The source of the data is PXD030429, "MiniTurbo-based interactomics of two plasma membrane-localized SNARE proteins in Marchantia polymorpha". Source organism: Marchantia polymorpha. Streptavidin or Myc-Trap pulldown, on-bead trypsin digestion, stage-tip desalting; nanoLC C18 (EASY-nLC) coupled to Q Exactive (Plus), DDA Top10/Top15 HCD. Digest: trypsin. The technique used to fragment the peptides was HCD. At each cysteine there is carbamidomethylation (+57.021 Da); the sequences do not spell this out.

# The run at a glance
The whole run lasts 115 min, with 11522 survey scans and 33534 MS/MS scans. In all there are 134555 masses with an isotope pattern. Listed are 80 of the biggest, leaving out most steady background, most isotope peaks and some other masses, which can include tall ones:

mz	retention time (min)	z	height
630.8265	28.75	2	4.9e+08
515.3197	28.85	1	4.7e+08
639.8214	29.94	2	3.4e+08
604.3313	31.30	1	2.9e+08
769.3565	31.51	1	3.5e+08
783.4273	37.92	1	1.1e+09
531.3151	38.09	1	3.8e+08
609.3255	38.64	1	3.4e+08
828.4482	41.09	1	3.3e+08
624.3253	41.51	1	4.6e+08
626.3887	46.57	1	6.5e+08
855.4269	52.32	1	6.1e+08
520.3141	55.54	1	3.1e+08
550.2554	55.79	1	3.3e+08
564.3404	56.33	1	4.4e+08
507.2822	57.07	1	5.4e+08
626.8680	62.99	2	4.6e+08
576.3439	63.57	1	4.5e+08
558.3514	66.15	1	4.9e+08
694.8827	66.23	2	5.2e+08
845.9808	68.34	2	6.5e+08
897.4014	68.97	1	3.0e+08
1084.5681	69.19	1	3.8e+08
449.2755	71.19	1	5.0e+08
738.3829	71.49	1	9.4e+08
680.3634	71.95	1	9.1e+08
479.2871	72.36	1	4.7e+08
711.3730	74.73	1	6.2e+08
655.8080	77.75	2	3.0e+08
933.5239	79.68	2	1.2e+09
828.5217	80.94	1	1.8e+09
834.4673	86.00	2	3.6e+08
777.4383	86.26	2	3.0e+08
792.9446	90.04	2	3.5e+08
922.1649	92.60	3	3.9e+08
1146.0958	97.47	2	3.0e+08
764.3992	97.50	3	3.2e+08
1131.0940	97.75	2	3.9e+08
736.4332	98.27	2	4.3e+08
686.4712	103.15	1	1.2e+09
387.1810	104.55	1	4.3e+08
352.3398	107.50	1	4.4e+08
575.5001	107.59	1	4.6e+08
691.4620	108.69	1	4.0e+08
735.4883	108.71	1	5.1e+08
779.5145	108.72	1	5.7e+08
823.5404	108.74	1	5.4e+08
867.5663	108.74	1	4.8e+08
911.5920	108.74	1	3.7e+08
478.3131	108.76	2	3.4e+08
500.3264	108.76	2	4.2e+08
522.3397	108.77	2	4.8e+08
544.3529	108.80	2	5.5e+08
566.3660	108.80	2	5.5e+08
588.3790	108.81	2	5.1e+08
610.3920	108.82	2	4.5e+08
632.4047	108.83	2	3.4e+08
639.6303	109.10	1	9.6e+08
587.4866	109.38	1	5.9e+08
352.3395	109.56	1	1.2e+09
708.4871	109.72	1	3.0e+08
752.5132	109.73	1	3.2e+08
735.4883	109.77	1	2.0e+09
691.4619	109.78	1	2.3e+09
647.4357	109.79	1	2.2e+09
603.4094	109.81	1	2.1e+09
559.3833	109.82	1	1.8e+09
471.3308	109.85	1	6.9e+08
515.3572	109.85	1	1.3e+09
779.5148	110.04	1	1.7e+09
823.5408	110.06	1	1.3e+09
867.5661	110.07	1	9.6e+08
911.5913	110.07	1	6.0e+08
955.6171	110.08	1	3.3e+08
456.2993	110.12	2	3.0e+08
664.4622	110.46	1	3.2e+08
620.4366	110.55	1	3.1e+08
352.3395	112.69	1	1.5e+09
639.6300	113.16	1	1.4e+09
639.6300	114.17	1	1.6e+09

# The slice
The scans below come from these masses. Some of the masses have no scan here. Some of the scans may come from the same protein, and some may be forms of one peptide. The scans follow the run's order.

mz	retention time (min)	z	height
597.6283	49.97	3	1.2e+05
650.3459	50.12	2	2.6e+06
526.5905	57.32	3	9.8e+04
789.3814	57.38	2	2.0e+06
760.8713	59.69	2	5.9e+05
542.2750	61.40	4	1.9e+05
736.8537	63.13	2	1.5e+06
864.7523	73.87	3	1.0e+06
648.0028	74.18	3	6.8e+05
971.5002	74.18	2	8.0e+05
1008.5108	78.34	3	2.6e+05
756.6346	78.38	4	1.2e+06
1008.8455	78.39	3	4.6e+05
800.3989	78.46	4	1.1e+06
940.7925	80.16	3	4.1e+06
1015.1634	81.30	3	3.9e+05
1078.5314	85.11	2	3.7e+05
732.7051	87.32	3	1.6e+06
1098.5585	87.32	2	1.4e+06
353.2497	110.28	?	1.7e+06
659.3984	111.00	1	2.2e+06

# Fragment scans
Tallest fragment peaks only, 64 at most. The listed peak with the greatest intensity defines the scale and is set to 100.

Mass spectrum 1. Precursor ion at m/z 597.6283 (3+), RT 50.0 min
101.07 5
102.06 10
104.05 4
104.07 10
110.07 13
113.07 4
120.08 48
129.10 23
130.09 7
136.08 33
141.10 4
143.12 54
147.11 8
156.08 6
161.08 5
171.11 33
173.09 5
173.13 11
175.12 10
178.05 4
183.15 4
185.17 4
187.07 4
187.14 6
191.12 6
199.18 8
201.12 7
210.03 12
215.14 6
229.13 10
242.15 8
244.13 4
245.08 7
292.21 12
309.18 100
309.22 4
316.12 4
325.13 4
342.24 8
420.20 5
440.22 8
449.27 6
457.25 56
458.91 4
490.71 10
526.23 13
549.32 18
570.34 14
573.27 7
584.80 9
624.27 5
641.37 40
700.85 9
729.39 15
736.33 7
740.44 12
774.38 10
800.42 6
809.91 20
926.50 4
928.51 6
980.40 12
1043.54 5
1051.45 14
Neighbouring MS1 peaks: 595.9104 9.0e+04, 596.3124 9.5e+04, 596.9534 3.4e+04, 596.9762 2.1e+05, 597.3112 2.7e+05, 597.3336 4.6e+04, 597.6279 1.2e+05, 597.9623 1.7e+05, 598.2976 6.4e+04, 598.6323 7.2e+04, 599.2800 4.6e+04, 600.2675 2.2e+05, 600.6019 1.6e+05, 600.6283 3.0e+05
Match: GRGGSTGYEDAVALPAGGR (prob. 90%)
Identified fragments:
101.07 5 ?
102.06 10 imm. E
104.05 4 ?
104.07 10 ?
110.07 13 ?
113.07 4 ?
120.08 48 ?
129.10 23 ?
130.09 7 ?
136.08 33 imm. Y
141.10 4 ?
143.12 54 ?
147.11 8 ?
156.08 6 b4-NH3^2
161.08 5 ?
171.11 33 ?
173.09 5 ?
173.13 11 ?
175.12 10 y1
178.05 4 ?
183.15 4 ?
185.17 4 ?
187.07 4 ?
187.14 6 ?
191.12 6 ?
199.18 8 ?
201.12 7 ?
210.03 12 ?
215.14 6 ?
229.13 10 y5^2
242.15 8 internal AVA
244.13 4 ?
245.08 7 ?
292.21 12 ?
309.18 100 ?
309.22 4 ?
316.12 4 internal EDA
325.13 4 ?
342.24 8 ?
420.20 5 ?
440.22 8 y5-NH3
449.27 6 ?
457.25 56 y5
458.91 4 ?
490.71 10 b10^2
526.23 13 b11^2
549.32 18 ?
570.34 14 y6
573.27 7 b7
584.80 9 ?
624.27 5 ?
641.37 40 y7
700.85 9 ?
729.39 15 ?
736.33 7 b8
740.44 12 y8
774.38 10 ?
800.42 6 ?
809.91 20 ?
926.50 4 y10
928.51 6 ?
980.40 12 b10
1043.54 5 ?
1051.45 14 b11

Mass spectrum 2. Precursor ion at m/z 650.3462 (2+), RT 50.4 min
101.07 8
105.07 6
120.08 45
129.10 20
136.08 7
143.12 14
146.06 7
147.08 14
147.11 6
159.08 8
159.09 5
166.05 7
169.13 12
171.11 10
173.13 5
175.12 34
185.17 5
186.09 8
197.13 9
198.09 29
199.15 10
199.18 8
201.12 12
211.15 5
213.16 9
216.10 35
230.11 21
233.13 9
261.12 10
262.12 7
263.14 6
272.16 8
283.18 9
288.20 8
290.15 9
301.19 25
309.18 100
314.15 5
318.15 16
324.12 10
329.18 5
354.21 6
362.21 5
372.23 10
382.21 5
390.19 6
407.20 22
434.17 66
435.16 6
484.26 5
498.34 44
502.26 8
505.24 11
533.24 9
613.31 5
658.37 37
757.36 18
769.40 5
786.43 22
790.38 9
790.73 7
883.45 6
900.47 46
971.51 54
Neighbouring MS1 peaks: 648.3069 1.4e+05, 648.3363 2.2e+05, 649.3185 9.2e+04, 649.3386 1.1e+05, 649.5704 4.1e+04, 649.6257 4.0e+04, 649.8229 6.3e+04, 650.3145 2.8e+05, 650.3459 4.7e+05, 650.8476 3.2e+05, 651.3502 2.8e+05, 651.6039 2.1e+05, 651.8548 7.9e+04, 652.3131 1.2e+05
Match: GTGLANQCPIIR (prob. 99%)
Identified fragments:
101.07 8 imm. Q
105.07 6 ?
120.08 45 ?
129.10 20 ?
136.08 7 ?
143.12 14 ?
146.06 7 ?
147.08 14 ?
147.11 6 ?
159.08 8 b2
159.09 5 ?
166.05 7 ?
169.13 12 ?
171.11 10 ?
173.13 5 ?
175.12 34 y1
185.17 5 ?
186.09 8 ?
197.13 9 ?
198.09 29 b3-H2O
199.15 10 ?
199.18 8 ?
201.12 12 ?
211.15 5 ?
213.16 9 ?
216.10 35 b3
230.11 21 ?
233.13 9 ?
261.12 10 ?
262.12 7 ?
263.14 6 ?
272.16 8 internal TGL
283.18 9 ?
288.20 8 y2
290.15 9 ?
301.19 25 a4
309.18 100 ?
314.15 5 internal ANQ
318.15 16 ?
324.12 10 ?
329.18 5 b4
354.21 6 ?
362.21 5 ?
372.23 10 ?
382.21 5 b5-H2O
390.19 6 ?
407.20 22 ?
434.17 66 ?
435.16 6 ?
484.26 5 internal CPII
498.34 44 y4
502.26 8 ?
505.24 11 ?
533.24 9 ?
613.31 5 ?
658.37 37 y5
757.36 18 ?
769.40 5 y6-NH3
786.43 22 y6
790.38 9 ?
790.73 7 ?
883.45 6 y7-NH3
900.47 46 y7
971.51 54 y8

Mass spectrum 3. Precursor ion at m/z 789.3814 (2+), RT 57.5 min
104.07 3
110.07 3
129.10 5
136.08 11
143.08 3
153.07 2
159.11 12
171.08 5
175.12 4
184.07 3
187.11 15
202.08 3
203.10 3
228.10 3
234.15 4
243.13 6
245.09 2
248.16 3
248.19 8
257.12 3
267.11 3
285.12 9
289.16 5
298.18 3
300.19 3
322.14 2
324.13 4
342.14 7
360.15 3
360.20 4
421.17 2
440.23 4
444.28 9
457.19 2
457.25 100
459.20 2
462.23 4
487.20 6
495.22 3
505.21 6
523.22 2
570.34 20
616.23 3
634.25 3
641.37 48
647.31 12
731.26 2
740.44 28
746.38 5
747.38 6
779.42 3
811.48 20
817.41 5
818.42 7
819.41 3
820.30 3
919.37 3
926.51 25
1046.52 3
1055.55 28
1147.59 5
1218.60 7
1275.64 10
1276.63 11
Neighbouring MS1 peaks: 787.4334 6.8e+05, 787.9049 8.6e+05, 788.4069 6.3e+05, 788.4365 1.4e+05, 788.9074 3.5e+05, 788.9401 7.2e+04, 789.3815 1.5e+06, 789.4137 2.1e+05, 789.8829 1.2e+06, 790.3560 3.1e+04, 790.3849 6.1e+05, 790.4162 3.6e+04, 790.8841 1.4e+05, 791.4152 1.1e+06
Compared with scan 1, the neutral mass is about 213.11 Da lighter. Shared peaks include that scan's y1, y5, y6, y7, y8 and y10. Shifted by that mass: scan 1's b7 to 360.15 (b5 here), b8 to 523.22 (b6 here).
Match: GGSTGYEDAVALPAGGR (prob. 99%)
Identified fragments:
104.07 3 ?
110.07 3 ?
129.10 5 ?
136.08 11 imm. Y
143.08 3 ?
153.07 2 ?
159.11 12 ?
171.08 5 ?
175.12 4 y1
184.07 3 b3-H2O
187.11 15 ?
202.08 3 b3
203.10 3 ?
228.10 3 ?
234.15 4 ?
243.13 6 ?
245.09 2 ?
248.16 3 ?
248.19 8 ?
257.12 3 ?
267.11 3 ?
285.12 9 b4-H2O
289.16 5 y3
298.18 3 ?
300.19 3 ?
322.14 2 internal TGY
324.13 4 ?
342.14 7 b5-H2O
360.15 3 b5
360.20 4 y4
421.17 2 ?
440.23 4 y5-NH3
444.28 9 ?
457.19 2 ?
457.25 100 y5
459.20 2 ?
462.23 4 ?
487.20 6 ?
495.22 3 a6
505.21 6 b6-H2O
523.22 2 b6
570.34 20 y6
616.23 3 ?
634.25 3 b7-H2O
641.37 48 y7
647.31 12 ?
731.26 2 ?
740.44 28 y8
746.38 5 ?
747.38 6 ?
779.42 3 ?
811.48 20 y9
817.41 5 ?
818.42 7 ?
819.41 3 ?
820.30 3 b9-H2O
919.37 3 ?
926.51 25 y10
1046.52 3 ?
1055.55 28 y11
1147.59 5 ?
1218.60 7 y12
1275.64 10 y13
1276.63 11 ?
Further peaks fit a co-eluting peptide: SVLETDLAVGQGGNSK, charge 2, m/z 787.90; its peaks: 187.11 is b2; 234.15 is y2; 300.19 is b3; 462.23 is y5; 647.31 is y7; 746.38 is y8

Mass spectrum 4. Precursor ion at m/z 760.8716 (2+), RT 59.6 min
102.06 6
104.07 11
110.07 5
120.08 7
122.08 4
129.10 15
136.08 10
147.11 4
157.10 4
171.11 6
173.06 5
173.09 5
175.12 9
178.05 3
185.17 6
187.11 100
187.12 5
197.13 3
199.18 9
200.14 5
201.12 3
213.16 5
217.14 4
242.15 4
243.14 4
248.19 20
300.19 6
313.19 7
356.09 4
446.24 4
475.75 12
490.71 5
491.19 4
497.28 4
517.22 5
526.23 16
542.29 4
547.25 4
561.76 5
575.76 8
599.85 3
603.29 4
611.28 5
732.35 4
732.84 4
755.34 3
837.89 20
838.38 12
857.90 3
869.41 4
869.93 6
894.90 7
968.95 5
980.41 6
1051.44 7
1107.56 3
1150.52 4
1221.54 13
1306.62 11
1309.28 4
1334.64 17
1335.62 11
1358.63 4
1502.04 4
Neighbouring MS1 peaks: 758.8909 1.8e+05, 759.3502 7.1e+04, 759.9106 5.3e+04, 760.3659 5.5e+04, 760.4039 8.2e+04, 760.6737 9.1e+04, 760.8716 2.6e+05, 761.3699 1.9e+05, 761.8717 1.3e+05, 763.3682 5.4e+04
Compared with scan 1, the neutral mass is about 270.13 Da lighter. Shared peaks include that scan's b10, b10^2, b11 and b11^2. Moved by the same mass: scan 1's y6 to 300.19 (y3 here).
Match: GRGGSTGYEDAVALPA (prob. 85%)
Identified fragments:
102.06 6 imm. E
104.07 11 ?
110.07 5 ?
120.08 7 ?
122.08 4 ?
129.10 15 ?
136.08 10 imm. Y
147.11 4 ?
157.10 4 ?
171.11 6 internal AV
173.06 5 ?
173.09 5 ?
175.12 9 ?
178.05 3 ?
185.17 6 ?
187.11 100 y2
187.12 5 ?
197.13 3 ?
199.18 9 ?
200.14 5 ?
201.12 3 ?
213.16 5 ?
217.14 4 ?
242.15 4 internal AVA
243.14 4 ?
248.19 20 ?
300.19 6 y3
313.19 7 ?
356.09 4 ?
446.24 4 ?
475.75 12 ?
490.71 5 b10^2
491.19 4 ?
497.28 4 ?
517.22 5 b11-H2O^2
526.23 16 b11^2
542.29 4 ?
547.25 4 ?
561.76 5 ?
575.76 8 b12^2
599.85 3 ?
603.29 4 ?
611.28 5 b13^2
732.35 4 y15^2
732.84 4 ?
755.34 3 ?
837.89 20 ?
838.38 12 ?
857.90 3 ?
869.41 4 ?
869.93 6 ?
894.90 7 ?
968.95 5 ?
980.41 6 b10
1051.44 7 b11
1107.56 3 ?
1150.52 4 b12
1221.54 13 b13
1306.62 11 ?
1309.28 4 ?
1334.64 17 b14
1335.62 11 ?
1358.63 4 ?
1502.04 4 ?

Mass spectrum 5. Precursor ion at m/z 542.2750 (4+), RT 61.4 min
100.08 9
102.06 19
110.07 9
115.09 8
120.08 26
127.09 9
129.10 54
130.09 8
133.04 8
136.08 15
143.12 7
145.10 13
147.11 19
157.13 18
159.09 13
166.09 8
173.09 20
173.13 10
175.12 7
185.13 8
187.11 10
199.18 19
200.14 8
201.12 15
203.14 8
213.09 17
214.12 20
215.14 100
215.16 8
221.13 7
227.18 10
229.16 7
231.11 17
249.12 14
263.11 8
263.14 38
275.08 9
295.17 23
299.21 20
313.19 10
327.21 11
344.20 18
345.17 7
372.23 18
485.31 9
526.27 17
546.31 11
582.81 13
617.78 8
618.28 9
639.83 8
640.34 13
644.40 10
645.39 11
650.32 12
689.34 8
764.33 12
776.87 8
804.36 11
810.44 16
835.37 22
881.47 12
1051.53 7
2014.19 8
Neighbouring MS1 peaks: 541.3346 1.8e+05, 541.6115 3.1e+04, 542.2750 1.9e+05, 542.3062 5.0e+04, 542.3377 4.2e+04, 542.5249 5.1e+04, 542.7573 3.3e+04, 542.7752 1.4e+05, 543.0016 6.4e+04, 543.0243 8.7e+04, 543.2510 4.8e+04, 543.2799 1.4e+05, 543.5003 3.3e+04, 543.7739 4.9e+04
Match: SKGVIENCNLGPHDVGVGWK (prob. 90%)
Identified fragments:
100.08 9 ?
102.06 19 imm. E
110.07 9 imm. H
115.09 8 ?
120.08 26 ?
127.09 9 ?
129.10 54 y1-H2O
130.09 8 y1-NH3
133.04 8 imm. C(cam)
136.08 15 ?
143.12 7 ?
145.10 13 ?
147.11 19 y1
157.13 18 ?
159.09 13 imm. W
166.09 8 ?
173.09 20 ?
173.13 10 ?
175.12 7 ?
185.13 8 ?
187.11 10 ?
199.18 19 ?
200.14 8 ?
201.12 15 ?
203.14 8 ?
213.09 17 ?
214.12 20 ?
215.14 100 ?
215.16 8 ?
221.13 7 ?
227.18 10 ?
229.16 7 ?
231.11 17 ?
249.12 14 ?
263.11 8 ?
263.14 38 ?
275.08 9 ?
295.17 23 ?
299.21 20 ?
313.19 10 ?
327.21 11 ?
344.20 18 ?
345.17 7 ?
372.23 18 b4
485.31 9 b5
526.27 17 y10^2
546.31 11 y5
582.81 13 y11^2
617.78 8 ?
618.28 9 ?
639.83 8 y12^2
640.34 13 ?
644.40 10 ?
645.39 11 ?
650.32 12 ?
689.34 8 ?
764.33 12 ?
776.87 8 y14^2
804.36 11 ?
810.44 16 ?
835.37 22 ?
881.47 12 ?
1051.53 7 y10
2014.19 8 ?

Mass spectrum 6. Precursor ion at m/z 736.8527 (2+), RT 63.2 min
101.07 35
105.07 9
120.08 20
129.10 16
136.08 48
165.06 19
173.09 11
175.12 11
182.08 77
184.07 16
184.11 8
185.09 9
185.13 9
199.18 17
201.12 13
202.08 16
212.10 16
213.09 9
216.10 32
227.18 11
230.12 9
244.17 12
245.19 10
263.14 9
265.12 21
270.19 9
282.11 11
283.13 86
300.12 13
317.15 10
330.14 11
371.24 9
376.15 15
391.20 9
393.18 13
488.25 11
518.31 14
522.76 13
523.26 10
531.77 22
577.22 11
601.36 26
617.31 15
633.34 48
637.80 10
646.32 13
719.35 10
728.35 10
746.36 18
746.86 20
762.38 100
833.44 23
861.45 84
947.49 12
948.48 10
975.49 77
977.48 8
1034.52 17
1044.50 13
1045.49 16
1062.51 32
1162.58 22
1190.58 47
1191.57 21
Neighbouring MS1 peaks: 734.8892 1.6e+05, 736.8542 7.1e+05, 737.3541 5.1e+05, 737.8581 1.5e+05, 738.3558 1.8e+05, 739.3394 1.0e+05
Match: RLTFDEVNSQTY (prob. 99%)
Identified fragments:
101.07 35 imm. Q
105.07 9 ?
120.08 20 imm. F
129.10 16 ?
136.08 48 imm. Y
165.06 19 ?
173.09 11 ?
175.12 11 ?
182.08 77 y1
184.07 16 internal NS-H2O
184.11 8 ?
185.09 9 ?
185.13 9 ?
199.18 17 ?
201.12 13 ?
202.08 16 internal NS
212.10 16 internal QT-H2O
213.09 9 ?
216.10 32 internal SQ
227.18 11 ?
230.12 9 internal QT
244.17 12 ?
245.19 10 ?
263.14 9 ?
265.12 21 y2-H2O
270.19 9 b2
282.11 11 ?
283.13 86 y2
300.12 13 ?
317.15 10 internal SQT
330.14 11 internal NSQ
371.24 9 b3
376.15 15 ?
391.20 9 ?
393.18 13 y3-H2O
488.25 11 b8^2
518.31 14 b4
522.76 13 b9-H2O^2
523.26 10 b9-NH3^2
531.77 22 b9^2
577.22 11 ?
601.36 26 ?
617.31 15 ?
633.34 48 b5
637.80 10 b11-NH3^2
646.32 13 b11^2
719.35 10 ?
728.35 10 parent-NH3^2
746.36 18 ?
746.86 20 ?
762.38 100 b6
833.44 23 ?
861.45 84 b7
947.49 12 ?
948.48 10 ?
975.49 77 b8
977.48 8 ?
1034.52 17 ?
1044.50 13 b9-H2O
1045.49 16 b9-NH3
1062.51 32 b9
1162.58 22 ?
1190.58 47 b10
1191.57 21 ?

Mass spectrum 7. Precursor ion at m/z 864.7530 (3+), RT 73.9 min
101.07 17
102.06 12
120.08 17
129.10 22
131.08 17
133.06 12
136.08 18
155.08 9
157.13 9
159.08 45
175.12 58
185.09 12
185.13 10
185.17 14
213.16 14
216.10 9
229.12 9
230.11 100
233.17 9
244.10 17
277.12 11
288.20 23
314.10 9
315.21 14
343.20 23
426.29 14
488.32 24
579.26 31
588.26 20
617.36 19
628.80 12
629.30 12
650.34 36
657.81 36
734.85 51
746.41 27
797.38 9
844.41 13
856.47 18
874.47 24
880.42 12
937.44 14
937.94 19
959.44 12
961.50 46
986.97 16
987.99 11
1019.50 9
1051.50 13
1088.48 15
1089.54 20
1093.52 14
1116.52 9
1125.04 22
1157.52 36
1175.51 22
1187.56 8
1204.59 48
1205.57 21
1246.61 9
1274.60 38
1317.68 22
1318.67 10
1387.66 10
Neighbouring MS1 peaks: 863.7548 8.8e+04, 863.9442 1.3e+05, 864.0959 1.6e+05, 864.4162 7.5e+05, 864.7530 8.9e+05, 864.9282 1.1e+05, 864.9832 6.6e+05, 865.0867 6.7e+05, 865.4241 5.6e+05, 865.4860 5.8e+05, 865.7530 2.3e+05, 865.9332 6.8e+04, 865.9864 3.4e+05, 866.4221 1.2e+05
Match: RLGVSESDDESVIDQSQEESLLR selected as M+1 (prob. 99%)
Identified fragments:
101.07 17 imm. Q
102.06 12 imm. E
120.08 17 ?
129.10 22 ?
131.08 17 ?
133.06 12 ?
136.08 18 ?
155.08 9 ?
157.13 9 ?
159.08 45 ?
175.12 58 y1
185.09 12 ?
185.13 10 ?
185.17 14 internal VI-CO
213.16 14 internal VI
216.10 9 internal QS
229.12 9 internal ID
230.11 100 ?
233.17 9 ?
244.10 17 internal DQ
277.12 11 ?
288.20 23 y2
314.10 9 ?
315.21 14 ?
343.20 23 ?
426.29 14 b4
488.32 24 y4
579.26 31 b11-H2O^2
588.26 20 b11^2
617.36 19 y5
628.80 12 b12-H2O^2
629.30 12 b12-H2O^2+i
650.34 36 y11-H2O^2
657.81 36 ?
734.85 51 ?
746.41 27 y6
797.38 9 ?
844.41 13 b8
856.47 18 y7-H2O
874.47 24 y7
880.42 12 ?
937.44 14 ?
937.94 19 ?
959.44 12 b9
961.50 46 y8
986.97 16 ?
987.99 11 ?
1019.50 9 ?
1051.50 13 ?
1088.48 15 b10
1089.54 20 y9
1093.52 14 ?
1116.52 9 ?
1125.04 22 ?
1157.52 36 b11-H2O
1175.51 22 b11
1187.56 8 y10-NH3
1204.59 48 y10
1205.57 21 ?
1246.61 9 ?
1274.60 38 b12
1317.68 22 y11
1318.67 10 ?
1387.66 10 b13

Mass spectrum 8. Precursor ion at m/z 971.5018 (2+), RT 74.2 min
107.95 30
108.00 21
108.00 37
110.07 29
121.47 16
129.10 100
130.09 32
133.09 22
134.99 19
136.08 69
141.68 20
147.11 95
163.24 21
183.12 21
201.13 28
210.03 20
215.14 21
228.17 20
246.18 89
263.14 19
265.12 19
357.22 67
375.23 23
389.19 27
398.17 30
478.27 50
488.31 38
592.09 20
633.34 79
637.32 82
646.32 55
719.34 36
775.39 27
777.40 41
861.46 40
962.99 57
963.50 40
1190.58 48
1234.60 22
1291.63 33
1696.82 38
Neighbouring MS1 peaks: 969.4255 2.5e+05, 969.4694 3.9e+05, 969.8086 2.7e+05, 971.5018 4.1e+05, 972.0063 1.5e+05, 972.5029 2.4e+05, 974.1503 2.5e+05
Against scan 6, the neutral mass is about 469.30 Da heavier. The peaks in common include scan 6's b5, b7, b10 and b11^2.
Match: RLTFDEVNSQTYLEVK (prob. 99%)
Identified fragments:
107.95 30 ?
108.00 21 ?
108.00 37 ?
110.07 29 ?
121.47 16 ?
129.10 100 y1-H2O
130.09 32 y1-NH3
133.09 22 ?
134.99 19 ?
136.08 69 imm. Y
141.68 20 ?
147.11 95 y1
163.24 21 ?
183.12 21 ?
201.13 28 ?
210.03 20 ?
215.14 21 internal LT
228.17 20 ?
246.18 89 y2
263.14 19 ?
265.12 19 internal TY
357.22 67 y3-H2O
375.23 23 y3
389.19 27 ?
398.17 30 ?
478.27 50 ?
488.31 38 y4
592.09 20 ?
633.34 79 b5
637.32 82 b11-H2O^2
646.32 55 b11^2
719.34 36 b12-NH3^2
775.39 27 b13-H2O^2
777.40 41 ?
861.46 40 b7
962.99 57 parent-NH3^2
963.50 40 ?
1190.58 48 b10
1234.60 22 ?
1291.63 33 b11
1696.82 38 b14

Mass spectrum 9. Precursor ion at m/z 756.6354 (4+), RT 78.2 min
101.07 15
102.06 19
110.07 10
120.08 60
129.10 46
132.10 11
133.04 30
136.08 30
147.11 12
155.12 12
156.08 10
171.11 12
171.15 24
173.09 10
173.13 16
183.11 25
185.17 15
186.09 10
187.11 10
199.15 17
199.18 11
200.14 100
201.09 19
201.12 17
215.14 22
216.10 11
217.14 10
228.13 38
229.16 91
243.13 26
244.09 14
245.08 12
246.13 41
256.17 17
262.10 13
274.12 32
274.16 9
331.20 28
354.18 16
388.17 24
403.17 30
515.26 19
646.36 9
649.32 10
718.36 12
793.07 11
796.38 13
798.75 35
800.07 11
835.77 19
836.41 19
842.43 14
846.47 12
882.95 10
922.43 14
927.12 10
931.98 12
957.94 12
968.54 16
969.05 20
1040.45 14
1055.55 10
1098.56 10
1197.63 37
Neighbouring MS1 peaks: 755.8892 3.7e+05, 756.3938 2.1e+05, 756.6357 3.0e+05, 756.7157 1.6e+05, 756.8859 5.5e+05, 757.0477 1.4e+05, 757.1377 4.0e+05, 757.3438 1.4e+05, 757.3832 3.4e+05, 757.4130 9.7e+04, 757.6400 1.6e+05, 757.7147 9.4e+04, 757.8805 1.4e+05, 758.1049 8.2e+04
Match: NLCLEPTSFVVKAEGPLKGSGEGYQNTK (prob. 90%)
Identified fragments:
101.07 15 imm. Q
102.06 19 imm. E
110.07 10 ?
120.08 60 imm. F
129.10 46 y1-H2O
132.10 11 ?
133.04 30 imm. C(cam)
136.08 30 imm. Y
147.11 12 y1
155.12 12 ?
156.08 10 ?
171.11 12 ?
171.15 24 ?
173.09 10 y3-NH3^2
173.13 16 ?
183.11 25 ?
185.17 15 ?
186.09 10 ?
187.11 10 ?
199.15 17 ?
199.18 11 ?
200.14 100 a2
201.09 19 ?
201.12 17 ?
215.14 22 ?
216.10 11 ?
217.14 10 ?
228.13 38 b2
229.16 91 ?
243.13 26 ?
244.09 14 internal GEG
245.08 12 ?
246.13 41 ?
256.17 17 ?
262.10 13 ?
274.12 32 ?
274.16 9 ?
331.20 28 ?
354.18 16 ?
388.17 24 b3
403.17 30 internal CLE
515.26 19 ?
646.36 9 ?
649.32 10 ?
718.36 12 y14^2
793.07 11 ?
796.38 13 ?
798.75 35 y23^3
800.07 11 ?
835.77 19 ?
836.41 19 ?
842.43 14 ?
846.47 12 ?
882.95 10 ?
922.43 14 ?
927.12 10 ?
931.98 12 y18^2
957.94 12 ?
968.54 16 ?
969.05 20 ?
1040.45 14 y10
1055.55 10 b20-H2O^2
1098.56 10 y21^2
1197.63 37 y23^2

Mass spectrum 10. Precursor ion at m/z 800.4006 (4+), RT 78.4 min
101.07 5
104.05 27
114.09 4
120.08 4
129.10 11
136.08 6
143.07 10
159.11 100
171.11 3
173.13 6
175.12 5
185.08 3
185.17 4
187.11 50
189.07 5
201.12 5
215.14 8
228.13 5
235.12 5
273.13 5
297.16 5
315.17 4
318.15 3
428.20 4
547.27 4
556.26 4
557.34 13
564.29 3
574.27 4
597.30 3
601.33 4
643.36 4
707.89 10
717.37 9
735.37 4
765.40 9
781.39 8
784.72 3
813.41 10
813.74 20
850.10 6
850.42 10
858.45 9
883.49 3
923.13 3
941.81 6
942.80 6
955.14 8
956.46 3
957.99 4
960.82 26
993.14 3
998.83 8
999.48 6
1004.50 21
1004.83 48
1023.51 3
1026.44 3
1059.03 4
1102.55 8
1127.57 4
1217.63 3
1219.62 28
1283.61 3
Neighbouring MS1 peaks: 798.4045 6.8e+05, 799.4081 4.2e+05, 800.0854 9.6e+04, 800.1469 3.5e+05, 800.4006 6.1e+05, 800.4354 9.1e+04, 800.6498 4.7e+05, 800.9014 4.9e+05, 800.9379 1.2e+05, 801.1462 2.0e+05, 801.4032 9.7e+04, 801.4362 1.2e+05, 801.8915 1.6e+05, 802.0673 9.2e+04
Match: SVMGGTVQPHSAMAQSVDEGDLEAGLVSIRR selected as M+1 (prob. 90%)
Identified fragments:
101.07 5 imm. Q
104.05 27 imm. M
114.09 4 ?
120.08 4 ?
129.10 11 ?
136.08 6 ?
143.07 10 ?
159.11 100 a2
171.11 3 internal GL
173.13 6 internal TV-CO
175.12 5 y1
185.08 3 ?
185.17 4 ?
187.11 50 b2
189.07 5 internal MG
201.12 5 internal TV
215.14 8 ?
228.13 5 internal VQ
235.12 5 internal PH
273.13 5 ?
297.16 5 internal QSV-H2O
315.17 4 internal QSV
318.15 3 b3
428.20 4 ?
547.27 4 ?
556.26 4 ?
557.34 13 y10^2
564.29 3 ?
574.27 4 ?
597.30 3 ?
601.33 4 ?
643.36 4 y12^2
707.89 10 y13^2
717.37 9 ?
735.37 4 y21^3
765.40 9 y14^2
781.39 8 ?
784.72 3 ?
813.41 10 y23^3
813.74 20 y23^3+i
850.10 6 ?
850.42 10 ?
858.45 9 y16^2
883.49 3 ?
923.13 3 ?
941.81 6 y27^3
942.80 6 ?
955.14 8 ?
956.46 3 ?
957.99 4 y18^2
960.82 26 y28^3
993.14 3 ?
998.83 8 ?
999.48 6 ?
1004.50 21 y29^3
1004.83 48 y29^3+i
1023.51 3 y19^2
1026.44 3 ?
1059.03 4 y20^2
1102.55 8 y21^2
1127.57 4 ?
1217.63 3 ?
1219.62 28 y23^2
1283.61 3 b13

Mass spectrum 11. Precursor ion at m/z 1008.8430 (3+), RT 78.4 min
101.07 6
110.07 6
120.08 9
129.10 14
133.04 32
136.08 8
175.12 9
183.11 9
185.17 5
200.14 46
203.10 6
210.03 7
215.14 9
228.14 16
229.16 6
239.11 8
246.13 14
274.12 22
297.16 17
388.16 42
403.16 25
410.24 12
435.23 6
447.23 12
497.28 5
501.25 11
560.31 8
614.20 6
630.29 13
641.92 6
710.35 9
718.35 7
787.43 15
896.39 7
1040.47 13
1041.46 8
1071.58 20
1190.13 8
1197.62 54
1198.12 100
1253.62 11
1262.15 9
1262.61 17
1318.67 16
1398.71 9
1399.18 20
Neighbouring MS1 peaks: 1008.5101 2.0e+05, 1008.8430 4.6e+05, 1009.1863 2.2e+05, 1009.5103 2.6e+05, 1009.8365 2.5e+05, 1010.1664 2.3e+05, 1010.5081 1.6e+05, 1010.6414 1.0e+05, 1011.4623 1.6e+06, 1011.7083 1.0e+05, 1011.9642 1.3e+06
Match: NLCLEPTSFVVKAEGPLKGSGEGYQNTK selected as M+1 (prob. 90%)
Identified fragments:
101.07 6 imm. Q
110.07 6 ?
120.08 9 imm. F
129.10 14 y1-H2O
133.04 32 imm. C(cam)
136.08 8 imm. Y
175.12 9 ?
183.11 9 ?
185.17 5 ?
200.14 46 a2
203.10 6 ?
210.03 7 ?
215.14 9 ?
228.14 16 b2
229.16 6 ?
239.11 8 ?
246.13 14 ?
274.12 22 ?
297.16 17 ?
388.16 42 b3
403.16 25 ?
410.24 12 ?
435.23 6 ?
447.23 12 ?
497.28 5 ?
501.25 11 b4
560.31 8 ?
614.20 6 ?
630.29 13 b5
641.92 6 ?
710.35 9 y6
718.35 7 y14^2
787.43 15 ?
896.39 7 ?
1040.47 13 y10
1041.46 8 ?
1071.58 20 ?
1190.13 8 ?
1197.62 54 y23^2
1198.12 100 y23^2+i
1253.62 11 y24-NH3^2
1262.15 9 y24^2
1262.61 17 ?
1318.67 16 y25^2
1398.71 9 y26^2
1399.18 20 ?

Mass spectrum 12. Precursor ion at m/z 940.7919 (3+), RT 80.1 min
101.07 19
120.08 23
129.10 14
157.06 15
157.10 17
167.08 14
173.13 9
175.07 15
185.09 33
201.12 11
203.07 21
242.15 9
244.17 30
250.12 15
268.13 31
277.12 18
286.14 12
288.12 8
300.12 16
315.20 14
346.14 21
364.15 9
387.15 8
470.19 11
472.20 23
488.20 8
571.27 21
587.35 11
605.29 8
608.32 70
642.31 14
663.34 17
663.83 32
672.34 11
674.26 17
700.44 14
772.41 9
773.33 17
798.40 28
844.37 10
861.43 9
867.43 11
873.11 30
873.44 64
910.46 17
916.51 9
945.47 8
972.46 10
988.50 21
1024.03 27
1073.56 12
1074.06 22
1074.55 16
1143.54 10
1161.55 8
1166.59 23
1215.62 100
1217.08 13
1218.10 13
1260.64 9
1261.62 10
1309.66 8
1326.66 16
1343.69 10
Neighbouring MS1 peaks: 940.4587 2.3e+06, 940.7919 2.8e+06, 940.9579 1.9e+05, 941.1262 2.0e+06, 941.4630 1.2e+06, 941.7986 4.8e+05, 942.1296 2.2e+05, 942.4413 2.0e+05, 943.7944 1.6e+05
Match: SDPSTGEVAGVFESIQPSDTDLGSKAPK selected as M+1 (prob. 99%)
Identified fragments:
101.07 19 imm. Q
120.08 23 imm. F
129.10 14 y1-H2O
157.06 15 ?
157.10 17 internal GV
167.08 14 internal PS-H2O
173.13 9 internal SI-CO
175.07 15 a2
185.09 33 internal PS
201.12 11 internal SI
203.07 21 b2
242.15 9 internal IQ
244.17 30 y2
250.12 15 ?
268.13 31 internal PST-H2O
277.12 18 internal FE
286.14 12 internal PST
288.12 8 internal TGE
300.12 16 b3
315.20 14 y3
346.14 21 internal FES-H2O
364.15 9 internal FES
387.15 8 b4
470.19 11 b5-H2O
472.20 23 internal PSTGE
488.20 8 b5
571.27 21 internal PSTGEV
587.35 11 y6
605.29 8 ?
608.32 70 y12^2
642.31 14 ?
663.34 17 y13-H2O^2
663.83 32 y13-NH3^2
672.34 11 y13^2
674.26 17 b7
700.44 14 y7
772.41 9 y15^2
773.33 17 b8
798.40 28 ?
844.37 10 b9
861.43 9 ?
867.43 11 ?
873.11 30 y26^3
873.44 64 y26^3+i
910.46 17 y17^2
916.51 9 y9
945.47 8 ?
972.46 10 ?
988.50 21 y19^2
1024.03 27 y20^2
1073.56 12 y21^2
1074.06 22 y21^2+i
1074.55 16 ?
1143.54 10 ?
1161.55 8 ?
1166.59 23 y23^2
1215.62 100 y12
1217.08 13 ?
1218.10 13 ?
1260.64 9 y25^2
1261.62 10 ?
1309.66 8 ?
1326.66 16 y13-NH3
1343.69 10 y13

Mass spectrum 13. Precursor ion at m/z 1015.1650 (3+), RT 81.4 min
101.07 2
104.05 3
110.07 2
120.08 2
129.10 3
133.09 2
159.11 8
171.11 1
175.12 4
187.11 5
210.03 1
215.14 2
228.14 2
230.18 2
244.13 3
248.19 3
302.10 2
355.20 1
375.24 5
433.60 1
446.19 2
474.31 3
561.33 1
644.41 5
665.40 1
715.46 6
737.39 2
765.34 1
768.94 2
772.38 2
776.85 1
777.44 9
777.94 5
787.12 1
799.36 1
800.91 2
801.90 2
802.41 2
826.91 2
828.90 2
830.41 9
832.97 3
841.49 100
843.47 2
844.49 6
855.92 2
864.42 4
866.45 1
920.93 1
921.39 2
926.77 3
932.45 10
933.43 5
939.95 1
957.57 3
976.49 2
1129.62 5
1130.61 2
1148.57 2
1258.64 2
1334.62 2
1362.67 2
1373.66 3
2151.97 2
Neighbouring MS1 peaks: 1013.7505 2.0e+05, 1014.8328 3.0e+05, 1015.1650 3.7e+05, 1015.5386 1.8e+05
Match: SVMGGTVQPHSAMAQSVDEGDLEAGLVSIR selected as M+2 (prob. 90%)
Identified fragments:
101.07 2 imm. Q
104.05 3 imm. M
110.07 2 imm. H
120.08 2 ?
129.10 3 ?
133.09 2 ?
159.11 8 a2
171.11 1 ?
175.12 4 y1
187.11 5 b2
210.03 1 ?
215.14 2 ?
228.14 2 ?
230.18 2 ?
244.13 3 ?
248.19 3 ?
302.10 2 internal DEG
355.20 1 ?
375.24 5 y3
433.60 1 ?
446.19 2 ?
474.31 3 y4
561.33 1 ?
644.41 5 y6
665.40 1 ?
715.46 6 y7
737.39 2 ?
765.34 1 ?
768.94 2 ?
772.38 2 ?
776.85 1 b16-NH3^2
777.44 9 ?
777.94 5 ?
787.12 1 ?
799.36 1 ?
800.91 2 ?
801.90 2 ?
802.41 2 ?
826.91 2 ?
828.90 2 ?
830.41 9 ?
832.97 3 ?
841.49 100 ?
843.47 2 ?
844.49 6 y8
855.92 2 ?
864.42 4 ?
866.45 1 ?
920.93 1 ?
921.39 2 ?
926.77 3 ?
932.45 10 ?
933.43 5 ?
939.95 1 ?
957.57 3 y9
976.49 2 b10-H2O
1129.62 5 y11
1130.61 2 ?
1148.57 2 ?
1258.64 2 y12
1334.62 2 ?
1362.67 2 y27^2
1373.66 3 ?
2151.97 2 ?

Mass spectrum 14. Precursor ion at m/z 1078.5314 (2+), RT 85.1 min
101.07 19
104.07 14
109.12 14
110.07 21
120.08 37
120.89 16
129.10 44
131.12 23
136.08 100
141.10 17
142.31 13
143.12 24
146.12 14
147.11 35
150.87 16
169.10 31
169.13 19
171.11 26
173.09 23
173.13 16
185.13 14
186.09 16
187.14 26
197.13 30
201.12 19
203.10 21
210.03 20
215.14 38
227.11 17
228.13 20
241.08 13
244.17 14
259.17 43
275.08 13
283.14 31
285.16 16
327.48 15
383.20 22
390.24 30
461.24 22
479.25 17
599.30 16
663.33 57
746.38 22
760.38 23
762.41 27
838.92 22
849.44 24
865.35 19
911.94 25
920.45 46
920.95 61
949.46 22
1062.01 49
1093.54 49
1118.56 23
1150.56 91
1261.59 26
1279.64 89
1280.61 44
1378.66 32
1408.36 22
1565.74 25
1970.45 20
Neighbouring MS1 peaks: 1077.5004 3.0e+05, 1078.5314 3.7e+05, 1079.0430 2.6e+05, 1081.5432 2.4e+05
Match: LTYTLDAVEGPFSVGTDGSVK (prob. 90%)
Identified fragments:
101.07 19 ?
104.07 14 ?
109.12 14 ?
110.07 21 ?
120.08 37 imm. F
120.89 16 ?
129.10 44 y1-H2O
131.12 23 ?
136.08 100 imm. Y
141.10 17 ?
142.31 13 ?
143.12 24 internal AV-CO
146.12 14 ?
147.11 35 y1
150.87 16 ?
169.10 31 ?
169.13 19 ?
171.11 26 internal AV
173.09 23 ?
173.13 16 ?
185.13 14 ?
186.09 16 ?
187.14 26 a2
197.13 30 b2-H2O
201.12 19 ?
203.10 21 ?
210.03 20 ?
215.14 38 b2
227.11 17 ?
228.13 20 ?
241.08 13 ?
244.17 14 ?
259.17 43 ?
275.08 13 ?
283.14 31 ?
285.16 16 ?
327.48 15 ?
383.20 22 internal VEGP
390.24 30 y4
461.24 22 b4-H2O
479.25 17 b4
599.30 16 ?
663.33 57 y7
746.38 22 ?
760.38 23 b7-H2O
762.41 27 y8
838.92 22 ?
849.44 24 y9
865.35 19 ?
911.94 25 ?
920.45 46 ?
920.95 61 ?
949.46 22 ?
1062.01 49 ?
1093.54 49 y11
1118.56 23 ?
1150.56 91 y12
1261.59 26 y13-H2O
1279.64 89 y13
1280.61 44 ?
1378.66 32 y14
1408.36 22 ?
1565.74 25 ?
1970.45 20 ?

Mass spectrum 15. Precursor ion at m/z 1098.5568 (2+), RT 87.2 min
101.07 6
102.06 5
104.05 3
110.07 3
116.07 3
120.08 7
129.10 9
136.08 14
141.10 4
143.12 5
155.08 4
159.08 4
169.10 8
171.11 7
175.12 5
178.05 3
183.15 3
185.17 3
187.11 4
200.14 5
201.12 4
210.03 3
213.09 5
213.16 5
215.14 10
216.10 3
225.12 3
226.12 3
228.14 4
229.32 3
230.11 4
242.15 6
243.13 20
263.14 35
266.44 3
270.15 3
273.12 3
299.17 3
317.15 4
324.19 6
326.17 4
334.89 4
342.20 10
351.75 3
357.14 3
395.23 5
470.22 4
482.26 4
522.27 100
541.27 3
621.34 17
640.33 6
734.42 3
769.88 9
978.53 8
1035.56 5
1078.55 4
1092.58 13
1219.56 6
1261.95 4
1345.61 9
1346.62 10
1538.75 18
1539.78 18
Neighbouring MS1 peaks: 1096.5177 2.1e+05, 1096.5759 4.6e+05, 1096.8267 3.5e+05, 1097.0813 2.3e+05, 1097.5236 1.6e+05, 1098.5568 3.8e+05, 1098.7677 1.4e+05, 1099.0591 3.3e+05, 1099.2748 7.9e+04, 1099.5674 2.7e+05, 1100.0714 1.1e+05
Match: ELVASGTPDSFGGPFLVPSYR (prob. 99%)
Identified fragments:
101.07 6 ?
102.06 5 a1
104.05 3 ?
110.07 3 ?
116.07 3 ?
120.08 7 imm. F
129.10 9 ?
136.08 14 imm. Y
141.10 4 ?
143.12 5 internal VA-CO
155.08 4 internal GP
159.08 4 internal AS
169.10 8 ?
171.11 7 internal VA
175.12 5 y1
178.05 3 ?
183.15 3 ?
185.17 3 internal LV-CO
187.11 4 ?
200.14 5 ?
201.12 4 ?
210.03 3 ?
213.09 5 internal PD
213.16 5 internal LV
215.14 10 a2
216.10 3 internal ASG
225.12 3 b2-H2O
226.12 3 ?
228.14 4 ?
229.32 3 ?
230.11 4 ?
242.15 6 ?
243.13 20 b2
263.14 35 ?
266.44 3 ?
270.15 3 ?
273.12 3 ?
299.17 3 ?
317.15 4 internal ASGT
324.19 6 b3-H2O
326.17 4 ?
334.89 4 ?
342.20 10 b3
351.75 3 ?
357.14 3 ?
395.23 5 b4-H2O
470.22 4 ?
482.26 4 b5-H2O
522.27 100 y4
541.27 3 ?
621.34 17 y5
640.33 6 b7-H2O
734.42 3 y6
769.88 9 y14^2
978.53 8 y8
1035.56 5 y9
1078.55 4 ?
1092.58 13 y10
1219.56 6 ?
1261.95 4 ?
1345.61 9 ?
1346.62 10 ?
1538.75 18 y14
1539.78 18 ?

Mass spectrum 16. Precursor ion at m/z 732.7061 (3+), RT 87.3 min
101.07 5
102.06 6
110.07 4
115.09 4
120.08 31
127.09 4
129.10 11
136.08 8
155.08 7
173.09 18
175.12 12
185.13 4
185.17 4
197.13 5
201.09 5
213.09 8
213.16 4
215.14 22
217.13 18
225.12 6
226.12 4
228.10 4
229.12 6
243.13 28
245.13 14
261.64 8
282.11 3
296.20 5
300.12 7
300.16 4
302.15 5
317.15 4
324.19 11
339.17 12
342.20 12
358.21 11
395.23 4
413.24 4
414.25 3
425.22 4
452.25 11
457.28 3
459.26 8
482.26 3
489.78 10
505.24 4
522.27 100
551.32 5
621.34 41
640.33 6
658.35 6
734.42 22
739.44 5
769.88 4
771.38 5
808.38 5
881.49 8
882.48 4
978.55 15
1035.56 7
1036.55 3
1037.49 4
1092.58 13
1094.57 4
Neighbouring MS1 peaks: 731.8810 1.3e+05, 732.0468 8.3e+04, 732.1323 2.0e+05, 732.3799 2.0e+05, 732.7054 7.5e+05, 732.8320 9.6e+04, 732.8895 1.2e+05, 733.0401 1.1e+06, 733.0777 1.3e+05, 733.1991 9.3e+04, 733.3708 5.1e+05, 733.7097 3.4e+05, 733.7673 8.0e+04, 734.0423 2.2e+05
Same neutral mass as scan 15, at another charge and at about the same time. Shared peaks include scan 15's y1, y4, y5, y6, y8, y9, y10 and y14^2.
Match: ELVASGTPDSFGGPFLVPSYR (prob. 99%)
Identified fragments:
101.07 5 ?
102.06 6 a1
110.07 4 ?
115.09 4 ?
120.08 31 imm. F
127.09 4 internal GP-CO
129.10 11 ?
136.08 8 imm. Y
155.08 7 internal GP
173.09 18 ?
175.12 12 y1
185.13 4 ?
185.17 4 internal LV-CO
197.13 5 internal VP
201.09 5 ?
213.09 8 internal PD
213.16 4 internal LV
215.14 22 a2
217.13 18 internal PF-CO
225.12 6 b2-H2O
226.12 4 ?
228.10 4 ?
229.12 6 ?
243.13 28 b2
245.13 14 internal PF
261.64 8 y4^2
282.11 3 internal PDS-H2O
296.20 5 ?
300.12 7 internal PDS
300.16 4 ?
302.15 5 internal GPF
317.15 4 internal ASGT
324.19 11 b3-H2O
339.17 12 ?
342.20 12 b3
358.21 11 internal PFL
395.23 4 b4-H2O
413.24 4 b4
414.25 3 ?
425.22 4 y3
452.25 11 ?
457.28 3 internal PFLV
459.26 8 ?
482.26 3 b5-H2O
489.78 10 y8^2
505.24 4 y4-NH3
522.27 100 y4
551.32 5 ?
621.34 41 y5
640.33 6 b7-H2O
658.35 6 b7
734.42 22 y6
739.44 5 ?
769.88 4 y14^2
771.38 5 ?
808.38 5 ?
881.49 8 y7
882.48 4 ?
978.55 15 y8
1035.56 7 y9
1036.55 3 ?
1037.49 4 ?
1092.58 13 y10
1094.57 4 ?

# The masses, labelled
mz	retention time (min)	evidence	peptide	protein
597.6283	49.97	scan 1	GRGGSTGYEDAVALPAGGR	33 kDa subunit of oxygen evolving system of photosystem II (A0A176WD99)
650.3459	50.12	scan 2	GTGLANQCPIIR	33 kDa subunit of oxygen evolving system of photosystem II (A0A176WD99)
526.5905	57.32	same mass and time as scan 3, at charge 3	GGSTGYEDAVALPAGGR	33 kDa subunit of oxygen evolving system of photosystem II (A0A176WD99)
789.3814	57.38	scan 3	GGSTGYEDAVALPAGGR	33 kDa subunit of oxygen evolving system of photosystem II (A0A176WD99)
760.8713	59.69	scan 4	GRGGSTGYEDAVALPA	33 kDa subunit of oxygen evolving system of photosystem II (A0A176WD99)
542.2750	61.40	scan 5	SKGVIENCNLGPHDVGVGWK	PRAF
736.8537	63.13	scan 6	RLTFDEVNSQTY	33 kDa subunit of oxygen evolving system of photosystem II (A0A176WD99)
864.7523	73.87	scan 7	RLGVSESDDESVIDQSQEESLLR selected as M+1	PRAF
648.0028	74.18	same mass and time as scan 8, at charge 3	RLTFDEVNSQTYLEVK	33 kDa subunit of oxygen evolving system of photosystem II (A0A176WD99)
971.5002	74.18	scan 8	RLTFDEVNSQTYLEVK	33 kDa subunit of oxygen evolving system of photosystem II (A0A176WD99)
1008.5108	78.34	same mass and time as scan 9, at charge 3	NLCLEPTSFVVKAEGPLKGSGEGYQNTK	33 kDa subunit of oxygen evolving system of photosystem II (A0A176WD99)
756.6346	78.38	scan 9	NLCLEPTSFVVKAEGPLKGSGEGYQNTK	33 kDa subunit of oxygen evolving system of photosystem II (A0A176WD99)
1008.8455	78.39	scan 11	NLCLEPTSFVVKAEGPLKGSGEGYQNTK selected as M+1	33 kDa subunit of oxygen evolving system of photosystem II (A0A176WD99)
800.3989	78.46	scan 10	SVMGGTVQPHSAMAQSVDEGDLEAGLVSIRR selected as M+1	a variant or close relative of PRAF
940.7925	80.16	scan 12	SDPSTGEVAGVFESIQPSDTDLGSKAPK selected as M+1	33 kDa subunit of oxygen evolving system of photosystem II (A0A176WD99)
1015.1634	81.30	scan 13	SVMGGTVQPHSAMAQSVDEGDLEAGLVSIR selected as M+2	a variant or close relative of PRAF
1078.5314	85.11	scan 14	LTYTLDAVEGPFSVGTDGSVK	33 kDa subunit of oxygen evolving system of photosystem II (A0A176WD99)
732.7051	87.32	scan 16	ELVASGTPDSFGGPFLVPSYR	33 kDa subunit of oxygen evolving system of photosystem II (A0A176WD99)
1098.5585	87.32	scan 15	ELVASGTPDSFGGPFLVPSYR	33 kDa subunit of oxygen evolving system of photosystem II (A0A176WD99)
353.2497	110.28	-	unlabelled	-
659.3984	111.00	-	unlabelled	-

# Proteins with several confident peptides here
- Scans 1, 2, 3, 4, 6, 8, 9, 11, 12, 14, 15 and 16: 10 peptides of 33 kDa subunit of oxygen evolving system of photosystem II (AXG93_4295s1910, A0A176WD99). These scans cover residues 88-115, 132-159, 164-184, 214-234, 243-261 and 289-316 of its 329 residues.
- Scans 5, 7, 10 and 13: 4 peptides of RAF-like serine/threonine-protein kinase PRAF (PRAF, A0A2R6XIK6) or of its close relatives.